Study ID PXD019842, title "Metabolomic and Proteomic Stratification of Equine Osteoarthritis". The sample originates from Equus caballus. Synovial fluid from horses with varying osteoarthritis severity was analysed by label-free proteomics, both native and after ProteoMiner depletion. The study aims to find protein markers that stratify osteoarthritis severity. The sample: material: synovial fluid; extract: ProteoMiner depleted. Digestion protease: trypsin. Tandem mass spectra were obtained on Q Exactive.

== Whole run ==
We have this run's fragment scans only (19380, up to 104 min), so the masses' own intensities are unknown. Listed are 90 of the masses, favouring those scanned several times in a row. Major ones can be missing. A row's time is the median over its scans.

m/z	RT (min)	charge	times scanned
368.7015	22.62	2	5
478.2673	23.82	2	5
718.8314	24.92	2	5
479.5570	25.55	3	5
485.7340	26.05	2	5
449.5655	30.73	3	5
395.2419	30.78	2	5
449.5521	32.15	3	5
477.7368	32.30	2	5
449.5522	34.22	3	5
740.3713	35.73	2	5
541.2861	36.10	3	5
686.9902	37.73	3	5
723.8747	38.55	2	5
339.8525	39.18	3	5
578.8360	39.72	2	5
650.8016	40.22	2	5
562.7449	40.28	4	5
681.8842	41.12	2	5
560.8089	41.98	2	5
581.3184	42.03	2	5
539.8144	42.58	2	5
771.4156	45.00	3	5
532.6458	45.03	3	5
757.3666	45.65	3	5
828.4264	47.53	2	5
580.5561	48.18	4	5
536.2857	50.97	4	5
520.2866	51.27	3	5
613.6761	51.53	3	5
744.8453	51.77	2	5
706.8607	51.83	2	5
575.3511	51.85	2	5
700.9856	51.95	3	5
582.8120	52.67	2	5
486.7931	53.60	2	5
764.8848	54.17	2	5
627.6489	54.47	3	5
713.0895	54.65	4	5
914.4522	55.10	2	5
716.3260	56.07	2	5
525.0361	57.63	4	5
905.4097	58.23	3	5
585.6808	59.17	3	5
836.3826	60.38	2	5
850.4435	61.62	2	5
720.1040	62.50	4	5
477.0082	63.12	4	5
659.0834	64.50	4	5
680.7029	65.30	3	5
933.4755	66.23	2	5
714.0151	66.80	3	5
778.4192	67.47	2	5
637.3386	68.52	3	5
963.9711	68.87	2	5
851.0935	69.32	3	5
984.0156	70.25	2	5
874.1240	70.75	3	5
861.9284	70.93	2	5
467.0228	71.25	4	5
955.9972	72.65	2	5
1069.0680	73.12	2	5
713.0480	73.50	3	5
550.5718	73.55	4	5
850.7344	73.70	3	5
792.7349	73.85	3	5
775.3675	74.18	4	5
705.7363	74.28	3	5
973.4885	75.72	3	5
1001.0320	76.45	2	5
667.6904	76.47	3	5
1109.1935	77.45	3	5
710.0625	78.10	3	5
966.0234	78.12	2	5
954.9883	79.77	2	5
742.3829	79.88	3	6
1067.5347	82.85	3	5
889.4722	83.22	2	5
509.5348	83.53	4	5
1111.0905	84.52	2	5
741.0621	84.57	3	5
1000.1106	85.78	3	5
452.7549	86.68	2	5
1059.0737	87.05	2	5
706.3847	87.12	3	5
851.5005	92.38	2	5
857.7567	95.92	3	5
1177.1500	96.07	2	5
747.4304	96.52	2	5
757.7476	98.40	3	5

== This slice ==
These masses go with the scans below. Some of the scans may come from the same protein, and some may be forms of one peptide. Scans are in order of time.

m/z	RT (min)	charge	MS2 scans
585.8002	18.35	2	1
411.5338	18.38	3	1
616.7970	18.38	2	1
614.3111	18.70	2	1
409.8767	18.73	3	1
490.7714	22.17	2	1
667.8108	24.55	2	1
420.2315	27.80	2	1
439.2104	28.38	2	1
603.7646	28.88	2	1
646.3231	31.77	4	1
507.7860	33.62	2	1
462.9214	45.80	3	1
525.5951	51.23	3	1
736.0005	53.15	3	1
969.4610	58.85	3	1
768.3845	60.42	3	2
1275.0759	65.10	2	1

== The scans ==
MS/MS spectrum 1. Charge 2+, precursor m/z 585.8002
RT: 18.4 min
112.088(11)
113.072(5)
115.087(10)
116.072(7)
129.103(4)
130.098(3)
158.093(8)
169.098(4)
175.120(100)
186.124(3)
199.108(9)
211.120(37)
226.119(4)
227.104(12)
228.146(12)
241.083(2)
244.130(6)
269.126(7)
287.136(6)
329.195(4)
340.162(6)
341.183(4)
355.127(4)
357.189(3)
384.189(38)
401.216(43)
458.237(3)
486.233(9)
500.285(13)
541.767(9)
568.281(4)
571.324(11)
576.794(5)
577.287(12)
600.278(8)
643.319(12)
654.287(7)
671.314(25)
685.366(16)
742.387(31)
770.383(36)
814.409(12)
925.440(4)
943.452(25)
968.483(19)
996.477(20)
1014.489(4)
Ions assigned:
* 175.120 = y1
* 401.216 = y3
* 500.285 = y4
* 571.324 = y5
* 685.366 = y6
* 814.409 = y7
* 943.452 = y8
* 228.146 = b2
* 357.189 = b3
* 486.233 = b4
* 600.278 = b5
* 671.314 = b6
* 770.383 = b7
* 996.477 = b9
* 158.093 = y1-NH3
* 287.136 = y2-NH3
* 384.189 = y3-NH3
* 925.440 = y8-H2O
* 541.767 = y9-NH3++
* 211.120 = b2-NH3
* 340.162 = b3-NH3
* 654.287 = b6-NH3
* 329.195 = a3
* 458.237 = a4
* 643.319 = a6
* 742.387 = a7
* 968.483 = a9
* 576.794 = precursor-H2O++
* 577.287 = precursor-NH3++
* 199.108 = int. PE-CO
* 227.104 = int. PE
* 112.088 = imm. R-NH3
Top candidate: AREENAVPER [0.99]

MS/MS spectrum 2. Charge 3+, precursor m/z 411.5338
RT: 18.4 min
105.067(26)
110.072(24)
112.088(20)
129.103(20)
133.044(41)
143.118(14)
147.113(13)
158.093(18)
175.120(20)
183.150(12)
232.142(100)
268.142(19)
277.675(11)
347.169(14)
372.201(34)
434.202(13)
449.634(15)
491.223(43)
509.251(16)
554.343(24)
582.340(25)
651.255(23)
Ions assigned:
* 175.120 = y1
* 232.142 = y2
* 347.169 = y3
* 434.202 = y4
* 491.223 = y5
* 651.255 = y6
* 509.251 = y9++
* 372.201 = b3
* 582.340 = b5
* 158.093 = y1-NH3
* 554.343 = a5
* 112.088 = imm. R-NH3
* 133.044 = imm. C(cam)
Top candidate: SQRPLC(cam)GSDGR [0.99]

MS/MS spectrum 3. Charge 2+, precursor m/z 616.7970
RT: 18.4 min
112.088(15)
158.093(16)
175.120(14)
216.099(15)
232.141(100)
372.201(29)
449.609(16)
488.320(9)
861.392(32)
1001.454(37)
The same neutral mass as scan 2, at another charge and at about the same time. Shared peaks include scan 2's b3, y1 and y2.
Ions assigned:
* 175.120 = y1
* 232.141 = y2
* 861.392 = y8
* 216.099 = b2
* 372.201 = b3
* 1001.454 = b9
* 158.093 = y1-NH3
* 112.088 = imm. R-NH3
Top candidate: SQRPLC(cam)GSDGR [0.90]

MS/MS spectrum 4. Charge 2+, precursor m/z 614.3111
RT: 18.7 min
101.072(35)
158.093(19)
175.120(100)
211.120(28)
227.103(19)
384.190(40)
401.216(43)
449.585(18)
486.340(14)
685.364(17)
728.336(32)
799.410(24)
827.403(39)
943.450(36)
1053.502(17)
Relative to scan 1, this peptide measures about 57.02 Da heavier. Shared peaks include that scan's y1, y3, y6 and y8. Shifted by that mass: scan 1's b6 to 728.336, b7 to 827.403, b9 to 1053.502.
Ions assigned:
* 175.120 = y1
* 401.216 = y3
* 685.364 = y6
* 943.450 = y8
* 728.336 = b6
* 827.403 = b7
* 1053.502 = b9
* 158.093 = y1-NH3
* 384.190 = y3-NH3
* 101.072 = a1
* 799.410 = a7
* 227.103 = int. PE
Top candidate: (cam)-AREENAVPER [0.70]

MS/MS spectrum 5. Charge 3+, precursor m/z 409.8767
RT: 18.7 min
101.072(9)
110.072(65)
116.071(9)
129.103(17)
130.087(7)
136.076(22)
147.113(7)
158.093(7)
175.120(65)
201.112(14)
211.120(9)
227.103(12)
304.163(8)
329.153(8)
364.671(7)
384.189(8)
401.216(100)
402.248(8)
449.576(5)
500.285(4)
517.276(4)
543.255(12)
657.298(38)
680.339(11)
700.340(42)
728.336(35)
Relative to scan 1, the neutral mass is about 57.02 Da heavier. The peaks in common include scan 1's y1, y3 and y4. Shifted by that mass: scan 1's b4 to 543.255, b5 to 657.298, b6 to 728.336.
Ions assigned:
* 175.120 = y1
* 304.163 = y2
* 401.216 = y3
* 201.112 = y3++
* 500.285 = y4
* 543.255 = b4
* 657.298 = b5
* 329.153 = b5++
* 728.336 = b6
* 364.671 = b6++
* 158.093 = y1-NH3
* 384.189 = y3-NH3
* 101.072 = a1
* 700.340 = a6
* 227.103 = int. PE
Top candidate: (cam)-AREENAVPER [0.50]; alternatively ARE(cam)ENAVPER [0.10]; alternatively AREE(cam)NAVPER [0.10]
The fragments leave the site open.

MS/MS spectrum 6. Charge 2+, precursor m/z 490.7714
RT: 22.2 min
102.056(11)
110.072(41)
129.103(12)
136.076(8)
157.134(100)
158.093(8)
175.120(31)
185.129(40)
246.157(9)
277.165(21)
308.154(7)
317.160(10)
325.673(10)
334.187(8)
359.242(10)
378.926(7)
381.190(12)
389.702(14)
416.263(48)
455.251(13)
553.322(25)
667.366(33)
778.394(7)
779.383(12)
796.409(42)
Ions assigned:
* 175.120 = y1
* 246.157 = y2
* 359.242 = y3
* 416.263 = y4
* 553.322 = y5
* 277.165 = y5++
* 667.366 = y6
* 334.187 = y6++
* 796.409 = y7
* 455.251 = y8++
* 185.129 = b2
* 158.093 = y1-NH3
* 325.673 = y6-NH3++
* 778.394 = y7-H2O
* 779.383 = y7-NH3
* 389.702 = y7-H2O++
* 157.134 = a2
* 102.056 = imm. E
* 110.072 = imm. H
Top candidate: ALENHGLAR [0.99]

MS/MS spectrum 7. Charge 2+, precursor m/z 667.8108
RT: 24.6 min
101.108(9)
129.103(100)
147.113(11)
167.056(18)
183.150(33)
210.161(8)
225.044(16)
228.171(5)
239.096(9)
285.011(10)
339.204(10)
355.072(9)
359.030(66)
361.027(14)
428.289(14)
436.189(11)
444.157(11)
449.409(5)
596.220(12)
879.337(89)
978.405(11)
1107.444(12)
Ions assigned:
* 147.113 = y1
* 436.189 = y3
* 596.220 = y4
* 879.337 = y7
* 978.405 = y8
* 1107.444 = y9
* 228.171 = b2
* 129.103 = y1-H2O
* 210.161 = b2-H2O
* 339.204 = b3-H2O
* 101.108 = a1
* 444.157 = int. PGEC(cam)
Top candidate: KVEVPGEC(cam)C(cam)EK [0.99]

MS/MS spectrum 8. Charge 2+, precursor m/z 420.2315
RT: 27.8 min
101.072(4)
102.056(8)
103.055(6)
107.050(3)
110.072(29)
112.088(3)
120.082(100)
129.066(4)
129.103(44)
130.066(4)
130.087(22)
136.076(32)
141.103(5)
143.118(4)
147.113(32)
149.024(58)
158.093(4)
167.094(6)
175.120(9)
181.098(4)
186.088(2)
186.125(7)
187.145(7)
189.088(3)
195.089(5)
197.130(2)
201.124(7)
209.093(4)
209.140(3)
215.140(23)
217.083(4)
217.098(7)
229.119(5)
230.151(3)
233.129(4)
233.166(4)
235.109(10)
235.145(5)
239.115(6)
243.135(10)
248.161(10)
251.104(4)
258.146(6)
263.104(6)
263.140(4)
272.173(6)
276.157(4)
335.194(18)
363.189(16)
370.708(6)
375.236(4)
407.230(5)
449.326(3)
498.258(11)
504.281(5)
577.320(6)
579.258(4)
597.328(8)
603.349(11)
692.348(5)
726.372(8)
Ions assigned:
* 147.113 = y1
* 248.161 = y2
* 335.194 = y3
* 498.258 = y4
* 597.328 = y5
* 726.372 = y6
* 243.135 = b2
* 129.103 = y1-H2O
* 130.087 = y1-NH3
* 230.151 = y2-H2O
* 215.140 = a2
* 102.056 = imm. E
* 136.076 = imm. Y
Top candidate: IEVYSTK [0.99]

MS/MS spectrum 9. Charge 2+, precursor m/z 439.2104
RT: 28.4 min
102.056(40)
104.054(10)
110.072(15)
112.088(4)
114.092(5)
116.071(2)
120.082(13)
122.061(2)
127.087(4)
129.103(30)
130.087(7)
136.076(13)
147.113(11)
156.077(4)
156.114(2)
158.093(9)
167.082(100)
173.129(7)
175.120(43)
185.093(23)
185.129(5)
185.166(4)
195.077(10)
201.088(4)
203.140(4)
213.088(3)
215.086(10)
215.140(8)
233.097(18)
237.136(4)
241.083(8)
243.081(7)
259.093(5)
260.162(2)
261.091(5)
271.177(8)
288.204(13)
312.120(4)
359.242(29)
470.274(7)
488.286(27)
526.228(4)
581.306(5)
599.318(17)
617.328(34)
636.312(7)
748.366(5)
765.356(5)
Ions assigned:
* 175.120 = y1
* 288.204 = y2
* 359.242 = y3
* 488.286 = y4
* 617.328 = y5
* 748.366 = y6
* 261.091 = b2
* 158.093 = y1-NH3
* 271.177 = y2-NH3
* 470.274 = y4-H2O
* 599.318 = y5-H2O
* 243.081 = b2-H2O
* 102.056 = a1
* 233.097 = a2
* 185.129 = int. AL
* 201.088 = int. EA
* 241.083 = int. EE-H2O
* 259.093 = int. EE
* 104.054 = imm. M
* 112.088 = imm. R-NH3
Top candidate: EMEEALR [0.99]

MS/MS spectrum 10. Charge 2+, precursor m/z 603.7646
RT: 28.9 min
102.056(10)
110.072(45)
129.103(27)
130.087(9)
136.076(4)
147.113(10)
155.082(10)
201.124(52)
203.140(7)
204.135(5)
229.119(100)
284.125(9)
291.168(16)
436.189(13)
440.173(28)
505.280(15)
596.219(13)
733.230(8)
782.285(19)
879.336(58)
Against scan 7, the neutral mass is about 128.09 Da lighter. Recurring here: that scan's y1, y3, y4 and y7.
Ions assigned:
* 147.113 = y1
* 436.189 = y3
* 596.219 = y4
* 782.285 = y6
* 879.336 = y7
* 440.173 = y7++
* 229.119 = b2
* 129.103 = y1-H2O
* 130.087 = y1-NH3
* 201.124 = a2
* 155.082 = int. PG
* 284.125 = int. PGE
* 733.230 = int. PGEC(cam)C(cam)E
* 102.056 = imm. E
Top candidate: VEVPGEC(cam)C(cam)EK [0.99]

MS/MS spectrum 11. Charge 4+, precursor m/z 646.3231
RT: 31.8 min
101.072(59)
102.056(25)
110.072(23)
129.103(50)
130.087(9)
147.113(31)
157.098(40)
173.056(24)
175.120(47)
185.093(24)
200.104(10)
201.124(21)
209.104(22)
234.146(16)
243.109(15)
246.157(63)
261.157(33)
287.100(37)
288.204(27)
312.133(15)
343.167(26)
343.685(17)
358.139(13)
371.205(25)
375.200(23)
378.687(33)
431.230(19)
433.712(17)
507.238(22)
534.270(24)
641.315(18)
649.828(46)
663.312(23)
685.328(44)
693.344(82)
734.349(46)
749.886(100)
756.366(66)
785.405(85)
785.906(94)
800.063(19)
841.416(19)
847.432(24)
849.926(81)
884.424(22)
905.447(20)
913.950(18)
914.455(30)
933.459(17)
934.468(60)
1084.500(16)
Ions assigned:
* 175.120 = y1
* 246.157 = y2
* 375.200 = y3
* 649.828 = y12++
* 693.344 = y13++
* 749.886 = y14++
* 785.405 = y15++
* 849.926 = y16++
* 913.950 = y17++
* 800.063 = y22+++
* 185.093 = b2
* 685.328 = b6
* 343.167 = b6++
* 756.366 = b7
* 378.687 = b7++
* 884.424 = b8
* 507.238 = b9++
* 1084.500 = b10
* 641.315 = y12-NH3++
* 841.416 = y16-NH3++
* 905.447 = y17-NH3++
* 433.712 = b8-H2O++
* 157.098 = a2
* 200.104 = int. AQ
* 201.124 = int. LS
* 243.109 = int. GGQ
* 101.072 = imm. Q
* 102.056 = imm. E
* 785.906 = y15++ 13C
* 914.455 = y17++ 13C
Top candidate: SPSRQEAQEALSPREEAGGQVEAR [0.90]
Another precursor seems to contribute: DGGGASLAEYHSK, charge 2, m/z 646.30; its peaks: y1 147.113, b2 173.056, y2 234.146, b4 287.100, b5 358.139, y3 371.205, y4 534.270, y5 663.312, y6 734.349, y7 847.432, y8 934.468

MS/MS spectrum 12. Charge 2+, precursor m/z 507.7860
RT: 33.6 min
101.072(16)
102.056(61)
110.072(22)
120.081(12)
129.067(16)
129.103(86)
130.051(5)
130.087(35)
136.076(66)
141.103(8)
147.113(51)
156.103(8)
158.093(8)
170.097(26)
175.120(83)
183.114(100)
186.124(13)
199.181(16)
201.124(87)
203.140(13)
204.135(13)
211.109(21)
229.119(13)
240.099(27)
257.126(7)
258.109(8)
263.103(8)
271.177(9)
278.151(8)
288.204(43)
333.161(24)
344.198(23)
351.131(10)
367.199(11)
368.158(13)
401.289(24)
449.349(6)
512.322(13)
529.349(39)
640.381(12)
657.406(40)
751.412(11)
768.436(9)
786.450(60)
Ions assigned:
* 175.120 = y1
* 288.204 = y2
* 401.289 = y3
* 529.349 = y4
* 657.406 = y5
* 786.450 = y6
* 229.119 = b2
* 158.093 = y1-NH3
* 271.177 = y2-NH3
* 512.322 = y4-NH3
* 640.381 = y5-NH3
* 768.436 = y6-H2O
* 211.109 = b2-H2O
* 102.056 = a1
* 201.124 = a2
* 240.099 = int. EQ-H2O
* 257.126 = int. QQ
* 258.109 = int. EQ
* 101.072 = imm. Q
Top candidate: EVEQQLIR [0.99]

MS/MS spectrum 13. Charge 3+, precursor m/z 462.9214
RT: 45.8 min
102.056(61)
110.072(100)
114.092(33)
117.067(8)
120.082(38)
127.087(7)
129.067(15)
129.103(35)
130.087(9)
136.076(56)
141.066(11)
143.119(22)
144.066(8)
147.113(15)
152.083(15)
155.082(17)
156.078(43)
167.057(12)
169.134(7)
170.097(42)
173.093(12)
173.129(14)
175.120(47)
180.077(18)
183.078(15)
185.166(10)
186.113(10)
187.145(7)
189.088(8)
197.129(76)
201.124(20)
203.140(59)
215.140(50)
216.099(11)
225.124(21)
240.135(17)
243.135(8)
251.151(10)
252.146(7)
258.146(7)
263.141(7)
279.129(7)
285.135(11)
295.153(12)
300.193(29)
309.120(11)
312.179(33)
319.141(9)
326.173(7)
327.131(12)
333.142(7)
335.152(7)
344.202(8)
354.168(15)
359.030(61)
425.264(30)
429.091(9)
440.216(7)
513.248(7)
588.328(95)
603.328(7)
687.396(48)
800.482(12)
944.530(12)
Ions assigned:
* 175.120 = y1
* 312.179 = y2
* 425.264 = y3
* 588.328 = y4
* 687.396 = y5
* 344.202 = y5++
* 800.482 = y6
* 944.530 = y8
* 243.135 = b2
* 295.153 = y2-NH3
* 225.124 = b2-H2O
* 354.168 = b3-H2O
* 102.056 = a1
* 215.140 = a2
* 129.067 = int. AG
* 173.129 = int. SL-CO
* 201.124 = int. SL
* 216.099 = int. AGS
* 240.135 = int. GSL-H2O
* 251.151 = int. IH
* 258.146 = int. GSL
* 263.141 = int. VY
* 300.193 = int. SLV
* 110.072 = imm. H
* 136.076 = imm. Y
Top candidate: ELEAGSLVYIHR [0.99]

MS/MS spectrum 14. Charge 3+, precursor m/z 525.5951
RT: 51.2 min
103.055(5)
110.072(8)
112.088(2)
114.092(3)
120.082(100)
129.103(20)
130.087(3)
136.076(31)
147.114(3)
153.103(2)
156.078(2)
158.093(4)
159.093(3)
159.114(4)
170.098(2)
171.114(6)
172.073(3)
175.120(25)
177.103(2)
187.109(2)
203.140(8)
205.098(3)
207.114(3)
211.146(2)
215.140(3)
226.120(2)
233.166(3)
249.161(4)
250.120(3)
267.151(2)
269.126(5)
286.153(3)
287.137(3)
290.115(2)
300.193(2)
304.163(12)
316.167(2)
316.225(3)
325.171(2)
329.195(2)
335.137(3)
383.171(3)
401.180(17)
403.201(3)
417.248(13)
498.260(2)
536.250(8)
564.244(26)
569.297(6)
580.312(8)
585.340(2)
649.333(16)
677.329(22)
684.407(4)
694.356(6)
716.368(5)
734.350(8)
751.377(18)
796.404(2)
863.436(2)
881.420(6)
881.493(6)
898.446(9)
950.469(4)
Ions assigned:
* 175.120 = y1
* 304.163 = y2
* 417.248 = y3
* 580.312 = y4
* 694.356 = y5
* 751.377 = y6
* 898.446 = y7
* 286.153 = b2
* 401.180 = b3
* 564.244 = b4
* 677.329 = b5
* 881.420 = b7
* 158.093 = y1-NH3
* 287.137 = y2-NH3
* 734.350 = y6-NH3
* 269.126 = b2-NH3
* 383.171 = b3-H2O
* 536.250 = a4
* 649.333 = a5
* 172.073 = int. GN
* 177.103 = int. FG-CO
* 205.098 = int. FG
* 335.137 = int. GNY
* 112.088 = imm. R-NH3
* 120.082 = imm. F
* 136.076 = imm. Y
Top candidate: ERDYIFGNYIER [0.99]

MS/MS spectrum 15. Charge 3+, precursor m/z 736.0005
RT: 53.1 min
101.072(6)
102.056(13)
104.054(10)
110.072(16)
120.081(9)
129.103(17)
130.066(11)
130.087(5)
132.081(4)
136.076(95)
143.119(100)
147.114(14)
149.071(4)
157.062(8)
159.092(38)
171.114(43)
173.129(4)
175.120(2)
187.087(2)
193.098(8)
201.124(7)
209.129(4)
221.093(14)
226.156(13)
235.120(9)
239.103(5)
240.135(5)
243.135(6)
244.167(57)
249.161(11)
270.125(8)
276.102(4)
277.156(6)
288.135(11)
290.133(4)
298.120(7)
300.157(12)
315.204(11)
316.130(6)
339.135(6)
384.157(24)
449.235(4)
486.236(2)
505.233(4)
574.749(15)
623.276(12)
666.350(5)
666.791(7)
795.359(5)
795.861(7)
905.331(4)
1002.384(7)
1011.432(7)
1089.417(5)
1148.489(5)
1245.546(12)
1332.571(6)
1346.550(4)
Ions assigned:
* 147.114 = y1
* 244.167 = y2
* 315.204 = y3
* 666.350 = y6
* 1011.432 = y9
* 1148.489 = y10
* 574.749 = y10++
* 1245.546 = y11
* 623.276 = y11++
* 1332.571 = y12
* 666.791 = y12++
* 795.359 = y15++
* 171.114 = b2
* 300.157 = b3
* 486.236 = b4
* 129.103 = y1-H2O
* 130.087 = y1-NH3
* 226.156 = y2-H2O
* 143.119 = a2
* 173.129 = int. SI-CO
* 201.124 = int. SI
* 235.120 = int. PH
* 243.135 = int. IE
* 276.102 = int. MGS
* 288.135 = int. EW-CO
* 298.120 = int. EW-H2O
* 316.130 = int. EW
* 102.056 = imm. E
* 104.054 = imm. M
* 110.072 = imm. H
* 136.076 = imm. Y
* 159.092 = imm. W
* 795.861 = y15++ 13C
Top candidate: GIEWMGSISPHDDDTSYAPK [0.99]

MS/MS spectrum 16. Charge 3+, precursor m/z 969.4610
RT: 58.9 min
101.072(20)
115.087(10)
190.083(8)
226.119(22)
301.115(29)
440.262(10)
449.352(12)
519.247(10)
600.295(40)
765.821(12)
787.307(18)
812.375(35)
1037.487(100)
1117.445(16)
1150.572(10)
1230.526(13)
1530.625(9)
Ions assigned:
* 440.262 = y4
* 600.295 = y5
* 812.375 = y7
* 1037.487 = y9
* 519.247 = y9++
* 1150.572 = y10
* 301.115 = b3
* 1530.625 = b13
* 765.821 = b13++
* 226.119 = int. PQ
* 787.307 = int. PRC(cam)EED
* 101.072 = imm. Q
Top candidate: DGQIGC(cam)IPRC(cam)EEDLLLPQPDC(cam)PAPR [0.90]

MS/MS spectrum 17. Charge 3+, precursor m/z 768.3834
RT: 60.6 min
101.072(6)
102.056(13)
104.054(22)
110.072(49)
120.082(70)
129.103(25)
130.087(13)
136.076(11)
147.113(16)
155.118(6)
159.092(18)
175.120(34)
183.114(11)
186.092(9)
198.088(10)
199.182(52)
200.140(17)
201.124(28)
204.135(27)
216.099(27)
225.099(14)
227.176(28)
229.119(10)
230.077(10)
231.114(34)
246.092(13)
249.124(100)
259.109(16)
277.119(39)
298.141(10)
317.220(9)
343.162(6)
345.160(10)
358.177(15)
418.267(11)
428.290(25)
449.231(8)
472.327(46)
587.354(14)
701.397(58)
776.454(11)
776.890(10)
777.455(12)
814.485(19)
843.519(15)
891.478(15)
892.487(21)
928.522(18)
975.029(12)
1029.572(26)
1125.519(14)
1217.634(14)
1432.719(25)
Ions assigned:
* 175.120 = y1
* 472.327 = y4
* 587.354 = y5
* 701.397 = y6
* 814.485 = y7
* 928.522 = y8
* 1029.572 = y9
* 1217.634 = y11
* 1432.719 = y13
* 277.119 = b2
* 776.890 = y14-NH3++
* 259.109 = b2-H2O
* 358.177 = b3-H2O
* 1125.519 = b10-H2O
* 102.056 = a1
* 249.124 = a2
* 198.088 = int. SQ-H2O
* 216.099 = int. SQ
* 225.099 = int. HS
* 230.077 = int. ND
* 246.092 = int. MN
* 343.162 = int. IND
* 345.160 = int. VMN
* 101.072 = imm. Q
* 104.054 = imm. M
* 110.072 = imm. H
* 120.082 = imm. F
Top candidate: EFVMNIHSQGMTNINDALLR [0.99]
Another precursor seems to contribute: LLDNWDSLGTTLGK, charge 2, m/z 766.91; its peaks: y1 147.113, y2 204.135, b2 227.176, y3 317.220, y4 418.267, y8 776.454, y9 891.478

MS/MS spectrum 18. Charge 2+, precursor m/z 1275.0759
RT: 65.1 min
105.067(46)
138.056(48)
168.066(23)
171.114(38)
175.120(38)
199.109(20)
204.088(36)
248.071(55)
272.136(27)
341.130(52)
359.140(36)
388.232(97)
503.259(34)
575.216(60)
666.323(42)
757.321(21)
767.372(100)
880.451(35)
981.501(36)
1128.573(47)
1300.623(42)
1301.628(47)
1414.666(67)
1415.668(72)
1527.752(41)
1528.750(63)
Ions assigned:
* 175.120 = y1
* 388.232 = y3
* 503.259 = y4
* 666.323 = y5
* 767.372 = y6
* 880.451 = y7
* 981.501 = y8
* 1128.573 = y9
* 1300.623 = y11
* 1414.666 = y12
* 1527.752 = y13
* 248.071 = b2
* 272.136 = y2-NH3
* 171.114 = int. PT-CO
* 199.109 = int. PT
* 341.130 = int. C(cam)PT-H2O
* 359.140 = int. C(cam)PT
* 575.216 = int. PTC(cam)TD
* 1301.628 = y11 13C
* 1415.668 = y12 13C
* 1528.750 = y13 13C
Top candidate: SC(cam)PTC(cam)TDSLLNGDFTITYDVNR [0.99]

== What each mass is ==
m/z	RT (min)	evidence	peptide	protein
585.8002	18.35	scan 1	AREENAVPER	ITIH3
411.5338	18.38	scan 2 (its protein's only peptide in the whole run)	SQRPLC(cam)GSDGR	KAZALD1 (rests on one peptide)
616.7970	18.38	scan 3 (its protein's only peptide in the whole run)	SQRPLC(cam)GSDGR	KAZALD1 (rests on one peptide)
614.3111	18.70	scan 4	(cam)-AREENAVPER (uncertain)	ITIH3, if the peptide is right
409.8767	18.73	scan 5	(cam)-AREENAVPER (uncertain)	ITIH3, if the peptide is right
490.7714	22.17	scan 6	ALENHGLAR	ITIH3
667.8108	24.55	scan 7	KVEVPGEC(cam)C(cam)EK	CCN3
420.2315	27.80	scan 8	IEVYSTK	ITIH3
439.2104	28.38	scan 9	EMEEALR	ITIH3
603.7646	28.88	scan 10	VEVPGEC(cam)C(cam)EK	CCN3
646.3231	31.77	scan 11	SPSRQEAQEALSPREEAGGQVEAR	CGREF1
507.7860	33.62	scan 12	EVEQQLIR	CSPG4
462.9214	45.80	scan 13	ELEAGSLVYIHR	CSPG4
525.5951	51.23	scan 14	ERDYIFGNYIER	ITIH3
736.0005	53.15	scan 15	GIEWMGSISPHDDDTSYAPK	Ig-like domain-containing protein (A0A3Q2H306)
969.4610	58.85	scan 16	DGQIGC(cam)IPRC(cam)EEDLLLPQPDC(cam)PAPR	CCN3
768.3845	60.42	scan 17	EFVMNIHSQGMTNINDALLR	ITIH3
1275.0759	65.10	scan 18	SC(cam)PTC(cam)TDSLLNGDFTITYDVNR	ITIH3

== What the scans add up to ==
- Scans 1, 6, 8, 9, 14, 17 and 18: 7 peptides of Inter-alpha-trypsin inhibitor heavy chain H3 (ITIH3, F7AE68). These scans cover residues 36-42, 228-249, 342-361, 369-378, 433-441 and 531-549 of its 884 residues. Scans 4 and 5 may belong here too.
- Scans 7, 10 and 16: 3 peptides of CCN family member 3 (CCN3, A0A9L0RFQ0). These scans cover residues 135-170 of its 358 residues.
- Scans 12 and 13: 2 peptides of Chondroitin sulfate proteoglycan 4 (CSPG4, F6T201). These scans cover residues 625-636 and 1429-1436 of its 2326 residues.